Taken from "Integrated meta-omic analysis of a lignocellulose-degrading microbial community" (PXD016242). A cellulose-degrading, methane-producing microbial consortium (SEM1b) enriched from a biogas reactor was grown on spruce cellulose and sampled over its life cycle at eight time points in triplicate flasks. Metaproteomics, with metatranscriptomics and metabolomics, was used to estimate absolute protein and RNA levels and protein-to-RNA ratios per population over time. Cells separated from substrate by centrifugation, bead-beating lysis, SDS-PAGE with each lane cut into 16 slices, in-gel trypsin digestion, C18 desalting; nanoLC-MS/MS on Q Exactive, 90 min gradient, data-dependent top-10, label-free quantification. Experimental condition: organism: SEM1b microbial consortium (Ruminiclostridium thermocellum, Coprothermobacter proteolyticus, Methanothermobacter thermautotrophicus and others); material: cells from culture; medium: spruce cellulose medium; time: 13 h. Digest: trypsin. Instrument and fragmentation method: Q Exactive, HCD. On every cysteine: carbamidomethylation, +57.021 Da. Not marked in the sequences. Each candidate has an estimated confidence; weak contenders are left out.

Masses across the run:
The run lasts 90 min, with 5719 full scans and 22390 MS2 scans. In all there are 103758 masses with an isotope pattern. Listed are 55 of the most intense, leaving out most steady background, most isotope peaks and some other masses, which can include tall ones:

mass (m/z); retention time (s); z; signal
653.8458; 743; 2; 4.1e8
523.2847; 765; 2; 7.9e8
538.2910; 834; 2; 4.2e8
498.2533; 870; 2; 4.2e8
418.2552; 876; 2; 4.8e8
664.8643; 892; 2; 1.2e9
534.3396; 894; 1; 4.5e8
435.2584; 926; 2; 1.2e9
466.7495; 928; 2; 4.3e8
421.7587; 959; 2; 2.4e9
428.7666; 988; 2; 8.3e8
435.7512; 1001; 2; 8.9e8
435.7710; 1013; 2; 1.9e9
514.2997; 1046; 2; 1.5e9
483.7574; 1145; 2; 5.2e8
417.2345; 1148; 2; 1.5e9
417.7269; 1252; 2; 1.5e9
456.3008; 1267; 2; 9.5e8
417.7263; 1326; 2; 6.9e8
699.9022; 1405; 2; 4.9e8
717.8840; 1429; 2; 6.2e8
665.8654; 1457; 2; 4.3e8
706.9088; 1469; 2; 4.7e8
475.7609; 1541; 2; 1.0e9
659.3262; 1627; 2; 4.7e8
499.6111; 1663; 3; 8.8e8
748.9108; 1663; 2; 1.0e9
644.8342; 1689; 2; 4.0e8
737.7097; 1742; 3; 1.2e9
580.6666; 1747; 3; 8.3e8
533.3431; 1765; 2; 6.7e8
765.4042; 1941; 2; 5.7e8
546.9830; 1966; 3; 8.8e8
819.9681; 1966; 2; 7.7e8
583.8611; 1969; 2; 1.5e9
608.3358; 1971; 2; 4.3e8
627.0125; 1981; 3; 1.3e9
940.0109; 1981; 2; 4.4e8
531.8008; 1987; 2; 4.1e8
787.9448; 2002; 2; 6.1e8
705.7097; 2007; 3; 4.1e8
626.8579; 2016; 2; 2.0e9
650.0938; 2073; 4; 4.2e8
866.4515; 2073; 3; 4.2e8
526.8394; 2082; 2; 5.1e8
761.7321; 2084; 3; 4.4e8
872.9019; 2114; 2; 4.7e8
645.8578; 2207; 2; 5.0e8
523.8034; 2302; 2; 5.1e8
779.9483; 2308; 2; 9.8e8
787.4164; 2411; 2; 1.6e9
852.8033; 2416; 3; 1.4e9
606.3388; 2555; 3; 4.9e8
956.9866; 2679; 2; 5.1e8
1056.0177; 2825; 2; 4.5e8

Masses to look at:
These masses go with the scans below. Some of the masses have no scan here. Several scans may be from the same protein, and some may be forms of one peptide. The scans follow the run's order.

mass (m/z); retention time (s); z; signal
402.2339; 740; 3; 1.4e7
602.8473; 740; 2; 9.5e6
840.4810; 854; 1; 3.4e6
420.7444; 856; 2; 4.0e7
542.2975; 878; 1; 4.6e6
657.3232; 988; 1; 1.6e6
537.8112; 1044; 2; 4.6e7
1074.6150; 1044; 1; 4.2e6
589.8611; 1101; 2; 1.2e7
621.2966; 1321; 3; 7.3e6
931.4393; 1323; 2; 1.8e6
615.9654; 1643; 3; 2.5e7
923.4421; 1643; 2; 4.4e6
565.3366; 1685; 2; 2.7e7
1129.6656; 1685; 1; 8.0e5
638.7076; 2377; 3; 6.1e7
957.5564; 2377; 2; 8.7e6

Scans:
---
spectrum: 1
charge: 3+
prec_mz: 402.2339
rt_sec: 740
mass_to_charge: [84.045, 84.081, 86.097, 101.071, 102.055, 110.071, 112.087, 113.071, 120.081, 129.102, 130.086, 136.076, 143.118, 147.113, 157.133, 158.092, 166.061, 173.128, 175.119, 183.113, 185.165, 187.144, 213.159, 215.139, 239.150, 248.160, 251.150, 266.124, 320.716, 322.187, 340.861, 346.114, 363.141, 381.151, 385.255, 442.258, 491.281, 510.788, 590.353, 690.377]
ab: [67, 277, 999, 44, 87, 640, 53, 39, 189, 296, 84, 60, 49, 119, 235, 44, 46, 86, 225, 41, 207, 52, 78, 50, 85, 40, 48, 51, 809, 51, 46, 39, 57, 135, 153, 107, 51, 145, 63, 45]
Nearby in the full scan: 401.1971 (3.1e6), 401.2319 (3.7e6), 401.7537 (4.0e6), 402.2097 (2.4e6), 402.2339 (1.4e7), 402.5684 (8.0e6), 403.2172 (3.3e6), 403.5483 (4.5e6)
Ion assignments: 86.10 (imm L/I), 320.72 (y5^2+), 110.07 (imm H), 157.13 (a2), 175.12 (y1), 385.26 (y3), 510.79 (y8^2+), 381.15 (internal-HQD), 442.26 (y7^2+), 84.05 (imm Q-NH3), 112.09 (imm R-NH3), 266.12 (internal-HQ), 322.19 (b3), 251.15 (internal-LH), 340.86 (y8^3+), 158.09 (y1-NH3), 101.07 (imm Q)
Peptide candidates:
* ALHQDVRPLR (0.99)

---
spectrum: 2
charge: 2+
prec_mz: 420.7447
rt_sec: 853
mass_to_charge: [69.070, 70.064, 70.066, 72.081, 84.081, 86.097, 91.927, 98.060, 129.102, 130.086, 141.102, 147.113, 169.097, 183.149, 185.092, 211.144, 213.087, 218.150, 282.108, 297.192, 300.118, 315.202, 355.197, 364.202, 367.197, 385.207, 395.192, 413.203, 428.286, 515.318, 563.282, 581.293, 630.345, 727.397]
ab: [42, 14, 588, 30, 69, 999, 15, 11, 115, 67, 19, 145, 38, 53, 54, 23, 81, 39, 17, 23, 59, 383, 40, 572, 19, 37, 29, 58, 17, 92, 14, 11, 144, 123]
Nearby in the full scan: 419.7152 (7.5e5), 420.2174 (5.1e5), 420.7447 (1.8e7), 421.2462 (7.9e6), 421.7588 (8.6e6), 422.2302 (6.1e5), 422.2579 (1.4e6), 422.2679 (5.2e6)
Ion assignments: 86.10 (imm L/I), 70.07 (imm P), 364.20 (y7^2+), 315.20 (y3), 147.11 (y1), 630.35 (y6), 727.40 (y7), 129.10 (y1-H2O), 515.32 (y5), 213.09 (internal-PD), 84.08 (imm K-NH3), 130.09 (y1-NH3), 300.12 (internal-PDS), 413.20 (b4), 185.09 (internal-PD-CO), 183.15 (a2), 355.20 (y7-H2O^2+), 218.15 (y2), 169.10 (internal-PA), 385.21 (a4), 395.19 (b4-H2O), 211.14 (b2), 297.19 (y3-H2O), 141.10 (internal-PA-CO), 282.11 (internal-PDS-H2O), 428.29 (y4), 581.29 (internal-PDSLPA)
Peptide candidates:
* IPDSLPAK (0.99)

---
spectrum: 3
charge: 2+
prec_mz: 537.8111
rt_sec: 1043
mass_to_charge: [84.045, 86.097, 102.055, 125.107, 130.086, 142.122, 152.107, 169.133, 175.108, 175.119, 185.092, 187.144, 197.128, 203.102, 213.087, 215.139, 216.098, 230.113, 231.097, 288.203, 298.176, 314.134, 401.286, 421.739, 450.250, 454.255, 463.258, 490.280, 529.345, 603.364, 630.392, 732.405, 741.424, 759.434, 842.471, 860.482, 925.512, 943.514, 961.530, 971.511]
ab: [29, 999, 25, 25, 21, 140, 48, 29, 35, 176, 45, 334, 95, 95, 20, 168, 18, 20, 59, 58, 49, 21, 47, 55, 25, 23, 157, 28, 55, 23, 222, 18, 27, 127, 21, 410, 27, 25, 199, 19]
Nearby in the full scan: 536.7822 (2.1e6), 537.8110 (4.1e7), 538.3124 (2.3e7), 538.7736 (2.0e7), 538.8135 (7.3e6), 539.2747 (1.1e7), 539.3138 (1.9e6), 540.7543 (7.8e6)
Ion assignments: 86.10 (imm L/I), 860.48 (y7), 187.14 (a2), 630.39 (y5), 961.53 (y8), 175.12 (y1), 215.14 (b2), 759.43 (y6), 197.13 (b2-H2O), 203.10 (internal-TT), 231.10 (internal-TE), 288.20 (y2), 421.74 (y7-H2O^2+), 529.35 (y4), 298.18 (b3-H2O), 401.29 (y3), 185.09 (internal-TT-H2O), 175.11 (internal-TT-CO), 84.05 (imm E-H2O), 741.42 (y6-H2O), 943.51 (y8-H2O), 102.06 (imm E), 842.47 (y7-H2O), 213.09 (internal-TE-H2O), 230.11 (internal-TQ)
Peptide candidates:
* ITTETQLLR (0.99)

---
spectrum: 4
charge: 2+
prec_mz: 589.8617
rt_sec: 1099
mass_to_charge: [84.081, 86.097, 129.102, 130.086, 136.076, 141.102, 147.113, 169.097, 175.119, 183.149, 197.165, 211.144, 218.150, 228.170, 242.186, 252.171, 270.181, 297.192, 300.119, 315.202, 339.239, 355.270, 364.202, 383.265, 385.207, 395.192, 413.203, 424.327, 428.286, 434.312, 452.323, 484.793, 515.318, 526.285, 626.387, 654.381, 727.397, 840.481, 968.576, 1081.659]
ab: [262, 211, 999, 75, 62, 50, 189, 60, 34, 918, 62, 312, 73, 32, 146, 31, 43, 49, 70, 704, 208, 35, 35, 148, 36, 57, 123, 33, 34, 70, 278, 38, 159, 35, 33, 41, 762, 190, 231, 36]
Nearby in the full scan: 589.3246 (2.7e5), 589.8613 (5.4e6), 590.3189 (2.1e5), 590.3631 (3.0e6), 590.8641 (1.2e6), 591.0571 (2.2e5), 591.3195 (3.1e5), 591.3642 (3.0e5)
Against scan 2, this peptide measures about 338.23 Da heavier. The peaks in common include that scan's y1, y2, y3, y4, y5, y7 and y7^2+. Moved by the same mass: that scan's y6 to 968.58 (y9 here).
Ion assignments: 129.10 (y1-H2O), 183.15 (a2), 727.40 (y7), 315.20 (y3), 211.14 (b2), 452.32 (b4), 84.08 (imm K-NH3), 968.58 (y9), 86.10 (imm L/I), 339.24 (b3), 840.48 (y8), 147.11 (y1), 515.32 (y5), 242.19 (internal-IK), 413.20 (internal-IPDS), 130.09 (y1-NH3), 218.15 (y2), 434.31 (b4-H2O), 300.12 (internal-PDS), 169.10 (internal-PA), 141.10 (internal-PA-CO), 297.19 (y3-H2O), 484.79 (y9^2+), 1081.66 (y10), 355.27 (internal-IKI), 364.20 (y7^2+), 428.29 (y4), 424.33 (a4)
Peptide candidates:
* PIKIPDSLPAK (0.99)

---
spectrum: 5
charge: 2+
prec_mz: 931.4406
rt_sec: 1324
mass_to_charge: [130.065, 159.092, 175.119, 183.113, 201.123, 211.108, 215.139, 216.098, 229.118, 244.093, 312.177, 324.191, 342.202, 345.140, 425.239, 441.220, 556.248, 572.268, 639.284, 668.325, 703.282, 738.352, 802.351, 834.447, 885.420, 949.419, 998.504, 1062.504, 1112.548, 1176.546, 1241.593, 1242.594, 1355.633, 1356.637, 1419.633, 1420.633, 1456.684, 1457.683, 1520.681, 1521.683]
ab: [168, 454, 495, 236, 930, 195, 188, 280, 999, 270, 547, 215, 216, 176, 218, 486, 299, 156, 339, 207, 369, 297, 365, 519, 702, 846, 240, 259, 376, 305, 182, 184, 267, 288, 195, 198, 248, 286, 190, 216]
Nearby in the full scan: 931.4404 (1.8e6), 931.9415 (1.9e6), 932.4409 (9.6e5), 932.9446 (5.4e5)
Ion assignments: 229.12 (b2), 201.12 (a2), 949.42 (y7), 885.42 (y7-CH4SO), 312.18 (y2), 175.12 (y1), 441.22 (y3), 1112.55 (y9-CH4SO), 703.28 (y5), 802.35 (y6), 639.28 (y5-CH4SO), 1176.55 (y9), 556.25 (y4), 738.35 (y6-CH4SO), 1356.64 (y11-CH4SO M+1), 1457.68 (y12-CH4SO M+1), 216.10 (internal-TN), 244.09 (internal-NE), 1355.63 (y11-CH4SO), 1062.50 (y8), 1456.68 (y12-CH4SO), 998.50 (y8-CH4SO), 425.24 (b4-H2O), 342.20 (b3), 1521.68 (y12 M+1), 324.19 (b3-H2O), 668.33 (b6-H2O), 1420.63 (y11 M+1), 1419.63 (y11), 211.11 (b2-H2O), 1520.68 (y12), 215.14 (internal-LT), 1242.59 (y10-CH4SO M+1), 1241.59 (y10-CH4SO), 345.14 (internal-TNE)
Peptide candidates:
* EVLTNENIFVM[+15.9949]DEHR (0.99)

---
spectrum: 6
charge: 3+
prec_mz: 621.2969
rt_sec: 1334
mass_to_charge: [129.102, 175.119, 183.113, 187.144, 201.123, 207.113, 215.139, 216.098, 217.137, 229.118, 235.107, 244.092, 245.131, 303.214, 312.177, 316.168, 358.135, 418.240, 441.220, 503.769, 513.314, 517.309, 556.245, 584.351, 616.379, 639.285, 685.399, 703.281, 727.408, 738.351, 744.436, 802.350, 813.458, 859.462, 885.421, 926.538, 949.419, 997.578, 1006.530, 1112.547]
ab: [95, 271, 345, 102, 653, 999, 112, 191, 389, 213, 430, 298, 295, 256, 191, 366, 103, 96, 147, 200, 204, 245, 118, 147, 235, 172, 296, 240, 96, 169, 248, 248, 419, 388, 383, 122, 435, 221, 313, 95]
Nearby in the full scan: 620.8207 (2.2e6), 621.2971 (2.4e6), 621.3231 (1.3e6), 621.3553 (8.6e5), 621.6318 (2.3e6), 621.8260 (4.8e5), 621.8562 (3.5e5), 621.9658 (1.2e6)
The same neutral mass as scan 5, in a different charge state and at about the same time. Recurring here: that scan's b2, y1, y2, y3, y4, y5, y6 and y7.
Ion assignments: 201.12 (a2), 949.42 (y7), 885.42 (y7-CH4SO), 175.12 (y1), 802.35 (y6), 703.28 (y5), 229.12 (b2), 312.18 (y2), 639.29 (y5-CH4SO), 738.35 (y6-CH4SO), 441.22 (y3), 556.25 (y4), 358.14 (internal-NEN), 1112.55 (y9-CH4SO)
Peptide candidates:
* EVLTNENIFVM[+15.9949]DEHR (0.99)

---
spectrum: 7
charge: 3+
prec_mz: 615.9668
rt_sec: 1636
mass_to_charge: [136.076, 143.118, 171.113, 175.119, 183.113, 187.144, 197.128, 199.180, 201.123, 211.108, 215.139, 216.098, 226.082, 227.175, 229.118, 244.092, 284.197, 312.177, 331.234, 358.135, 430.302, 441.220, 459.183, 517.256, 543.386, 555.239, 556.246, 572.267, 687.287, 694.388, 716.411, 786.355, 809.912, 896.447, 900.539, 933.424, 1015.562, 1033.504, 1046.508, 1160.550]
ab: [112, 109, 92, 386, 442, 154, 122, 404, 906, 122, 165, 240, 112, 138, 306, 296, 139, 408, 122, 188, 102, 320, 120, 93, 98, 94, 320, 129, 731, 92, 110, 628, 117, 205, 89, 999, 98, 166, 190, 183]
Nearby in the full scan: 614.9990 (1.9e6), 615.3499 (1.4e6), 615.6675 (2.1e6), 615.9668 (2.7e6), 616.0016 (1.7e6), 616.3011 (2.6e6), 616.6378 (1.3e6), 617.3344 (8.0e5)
Against scan 5, the neutral mass is about 15.99 Da lighter. The peaks in common include scan 5's b2, y1, y2, y3 and y4. Shifted by that mass: that scan's y5 to 687.29, y6 to 786.36, y7 to 933.42, y8 to 1046.51, y9 to 1160.55.
Ion assignments: 933.42 (y7), 201.12 (a2), 687.29 (y5), 786.36 (y6), 312.18 (y2), 175.12 (y1), 441.22 (y3), 556.25 (y4), 229.12 (b2), 244.09 (internal-NE), 216.10 (internal-TN), 1046.51 (y8), 358.14 (internal-NEN), 1160.55 (y9), 215.14 (internal-LT), 187.14 (internal-LT-CO), 572.27 (y9-NH3^2+), 211.11 (b2-H2O), 197.13 (internal-LT-H2O), 459.18 (internal-TNEN), 226.08 (internal-NE-H2O)
Peptide candidates:
* EVLTNENIFVMDEHR (0.99)

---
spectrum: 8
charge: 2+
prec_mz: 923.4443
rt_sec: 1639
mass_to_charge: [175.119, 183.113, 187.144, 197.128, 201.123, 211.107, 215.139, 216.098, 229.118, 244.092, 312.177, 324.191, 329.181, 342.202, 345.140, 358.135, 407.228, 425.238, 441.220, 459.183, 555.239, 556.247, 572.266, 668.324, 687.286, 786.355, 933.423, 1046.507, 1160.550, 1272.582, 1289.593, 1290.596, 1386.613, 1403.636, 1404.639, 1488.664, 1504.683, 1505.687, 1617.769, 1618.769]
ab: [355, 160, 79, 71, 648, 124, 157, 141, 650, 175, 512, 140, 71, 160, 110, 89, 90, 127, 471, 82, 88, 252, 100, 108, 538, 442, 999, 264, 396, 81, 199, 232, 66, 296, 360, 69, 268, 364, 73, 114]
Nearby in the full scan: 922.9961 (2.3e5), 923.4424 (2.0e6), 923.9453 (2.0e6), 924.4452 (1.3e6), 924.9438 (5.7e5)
Same neutral mass as scan 7, at another charge and at about the same time. Shared peaks include scan 7's y2, y3, y4, y5, y6, y7, y8 and y9.
Ion assignments: 933.42 (y7), 229.12 (b2), 201.12 (a2), 687.29 (y5), 312.18 (y2), 441.22 (y3), 786.36 (y6), 1160.55 (y9), 1505.69 (y12 M+1), 1404.64 (y11 M+1), 175.12 (y1), 1403.64 (y11), 1504.68 (y12), 1046.51 (y8), 556.25 (y4), 1290.60 (y10 M+1), 1289.59 (y10), 244.09 (internal-NE), 342.20 (b3), 215.14 (internal-LT), 216.10 (internal-TN), 324.19 (b3-H2O), 425.24 (b4-H2O), 211.11 (b2-H2O), 1618.77 (y13 M+1), 345.14 (internal-TNE), 668.32 (b6-H2O), 572.27 (y9-NH3^2+), 358.14 (internal-NEN), 459.18 (internal-TNEN), 187.14 (internal-LT-CO), 1617.77 (y13), 329.18 (internal-LTN), 197.13 (internal-LT-H2O), 1386.61 (y11-NH3)
Peptide candidates:
* EVLTNENIFVMDEHR (0.99)

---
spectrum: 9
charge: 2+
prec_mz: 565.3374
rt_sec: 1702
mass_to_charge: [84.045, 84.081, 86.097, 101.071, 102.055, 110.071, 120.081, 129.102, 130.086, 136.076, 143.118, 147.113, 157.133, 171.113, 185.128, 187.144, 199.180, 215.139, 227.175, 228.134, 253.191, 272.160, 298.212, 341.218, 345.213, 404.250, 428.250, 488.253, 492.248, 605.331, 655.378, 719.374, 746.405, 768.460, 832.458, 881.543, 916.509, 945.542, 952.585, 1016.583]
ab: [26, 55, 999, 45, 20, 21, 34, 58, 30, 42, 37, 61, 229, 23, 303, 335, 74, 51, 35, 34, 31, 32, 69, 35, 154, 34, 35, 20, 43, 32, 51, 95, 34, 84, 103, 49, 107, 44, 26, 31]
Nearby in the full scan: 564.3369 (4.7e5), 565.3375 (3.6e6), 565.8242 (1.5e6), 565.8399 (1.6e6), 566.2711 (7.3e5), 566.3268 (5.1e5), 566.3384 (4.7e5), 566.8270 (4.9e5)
Ion assignments: 86.10 (imm L/I), 185.13 (b2), 157.13 (a2), 345.21 (y3), 832.46 (y7), 719.37 (y6), 768.46 (y7-CH4SO), 199.18 (internal-IL-CO), 298.21 (b3), 147.11 (y1), 129.10 (y1-H2O), 84.08 (imm K-NH3), 655.38 (y6-CH4SO), 881.54 (y8-CH4SO), 945.54 (y8), 492.25 (y4), 341.22 (internal-ILN), 428.25 (y4-CH4SO), 227.18 (internal-IL), 228.13 (internal-LN), 605.33 (y5), 1016.58 (y9), 130.09 (y1-NH3), 952.59 (y9-CH4SO), 488.25 (internal-LNLM[+15.9949])
Peptide candidates:
* IAILNLM[+15.9949]PTK (0.99)

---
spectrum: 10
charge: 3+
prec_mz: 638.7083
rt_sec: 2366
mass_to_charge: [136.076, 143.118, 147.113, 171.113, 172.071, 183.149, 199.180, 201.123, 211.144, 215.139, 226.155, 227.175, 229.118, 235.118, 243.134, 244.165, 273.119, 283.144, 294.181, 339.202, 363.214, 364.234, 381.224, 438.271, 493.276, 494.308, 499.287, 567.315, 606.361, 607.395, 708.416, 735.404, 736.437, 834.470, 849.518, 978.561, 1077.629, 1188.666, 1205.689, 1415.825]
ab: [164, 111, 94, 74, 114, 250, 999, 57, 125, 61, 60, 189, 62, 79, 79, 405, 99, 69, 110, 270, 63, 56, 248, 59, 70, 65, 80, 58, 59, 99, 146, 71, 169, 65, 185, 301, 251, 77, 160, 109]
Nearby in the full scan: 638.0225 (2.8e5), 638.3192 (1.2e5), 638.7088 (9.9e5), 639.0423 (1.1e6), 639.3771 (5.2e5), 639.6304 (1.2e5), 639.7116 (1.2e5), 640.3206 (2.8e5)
Ion assignments: 199.18 (a2), 244.17 (y2), 978.56 (y8), 339.20 (internal-PIQ), 1077.63 (y9), 183.15 (internal-PI-CO), 381.22 (y3), 227.18 (b2), 849.52 (y7), 736.44 (y6), 1205.69 (y10), 708.42 (y12^2+), 211.14 (internal-PI), 172.07 (internal-GN), 143.12 (internal-IG-CO), 1415.83 (y12), 273.12 (internal-GNT), 607.40 (y5), 147.11 (y1), 499.29 (b5), 235.12 (internal-HP), 243.13 (internal-EI), 1188.67 (y10-NH3), 171.11 (internal-IG), 493.28 (internal-ELLH), 494.31 (y4), 363.21 (y3-H2O), 229.12 (internal-VE), 215.14 (internal-EI-CO), 226.16 (y2-H2O), 438.27 (internal-PIQV), 567.32 (internal-PIQVE), 201.12 (internal-VE-CO), 364.23 (internal-LLH)
Peptide candidates:
* LIGNTPIQVEIELLHPK (0.99)

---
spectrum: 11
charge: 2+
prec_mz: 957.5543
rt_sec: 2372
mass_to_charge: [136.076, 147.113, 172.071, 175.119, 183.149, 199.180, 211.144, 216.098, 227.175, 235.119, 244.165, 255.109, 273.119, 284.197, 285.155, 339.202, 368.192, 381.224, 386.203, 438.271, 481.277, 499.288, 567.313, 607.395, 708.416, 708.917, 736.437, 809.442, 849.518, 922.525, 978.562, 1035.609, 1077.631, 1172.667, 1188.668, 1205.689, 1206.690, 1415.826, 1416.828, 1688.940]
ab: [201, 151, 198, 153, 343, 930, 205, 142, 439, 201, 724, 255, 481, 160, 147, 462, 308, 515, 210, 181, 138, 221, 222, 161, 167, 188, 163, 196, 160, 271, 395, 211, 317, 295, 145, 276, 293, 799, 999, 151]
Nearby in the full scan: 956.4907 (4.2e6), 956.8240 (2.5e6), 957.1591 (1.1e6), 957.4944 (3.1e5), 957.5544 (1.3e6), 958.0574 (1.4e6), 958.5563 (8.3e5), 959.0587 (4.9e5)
Same neutral mass as scan 10, at another charge and at about the same time. The peaks in common include scan 10's y5, y6, y7, y8, y9, y10, y12 and y12^2+.
Ion assignments: 1416.83 (y12 M+1), 199.18 (a2), 1415.83 (y12), 244.17 (y2), 381.22 (y3), 273.12 (internal-GNT), 339.20 (internal-PIQ), 227.18 (b2), 978.56 (y8), 183.15 (internal-PI-CO), 1077.63 (y9), 1206.69 (y10 M+1), 1205.69 (y10), 255.11 (internal-GNT-H2O), 567.31 (internal-PIQVE), 499.29 (b5), 386.20 (internal-IGNT), 211.14 (internal-PI), 235.12 (internal-HP), 172.07 (internal-GN), 708.92 (y12^2+ M+1), 438.27 (internal-PIQV), 708.42 (y12^2+), 736.44 (y6), 607.40 (y5), 284.20 (b3), 849.52 (y7), 147.11 (y1), 285.16 (internal-IGN), 1188.67 (y10-NH3), 216.10 (internal-NT), 481.28 (b5-H2O)
Peptide candidates:
* LIGNTPIQVEIELLHPK (0.99)

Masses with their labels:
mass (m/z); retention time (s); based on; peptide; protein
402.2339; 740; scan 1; ALHQDVRPLR; metAA
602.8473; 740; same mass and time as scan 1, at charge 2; ALHQDVRPLR; metAA
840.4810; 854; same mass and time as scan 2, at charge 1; IPDSLPAK; metAA
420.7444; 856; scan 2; IPDSLPAK; metAA
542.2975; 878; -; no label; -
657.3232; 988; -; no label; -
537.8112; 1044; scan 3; ITTETQLLR; metAA
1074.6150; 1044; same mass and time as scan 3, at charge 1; ITTETQLLR; metAA
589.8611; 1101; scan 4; PIKIPDSLPAK; metAA
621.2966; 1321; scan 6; EVLTNENIFVM[+15.9949]DEHR; metAA
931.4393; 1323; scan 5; EVLTNENIFVM[+15.9949]DEHR; metAA
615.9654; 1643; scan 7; EVLTNENIFVMDEHR; metAA
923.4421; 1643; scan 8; EVLTNENIFVMDEHR; metAA
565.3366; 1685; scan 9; IAILNLM[+15.9949]PTK; metAA
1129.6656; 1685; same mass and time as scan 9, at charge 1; IAILNLM[+15.9949]PTK; metAA
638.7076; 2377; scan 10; LIGNTPIQVEIELLHPK; metAA
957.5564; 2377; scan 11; LIGNTPIQVEIELLHPK; metAA

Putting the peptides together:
- Scans 1, 2, 3, 4, 5, 6, 7, 8, 9, 10 and 11: 7 peptides of Homoserine O-acetyltransferase (metAA, A3DGI7, Acetivibrio thermocellus). These scans cover residues 2-73 of its 305 residues.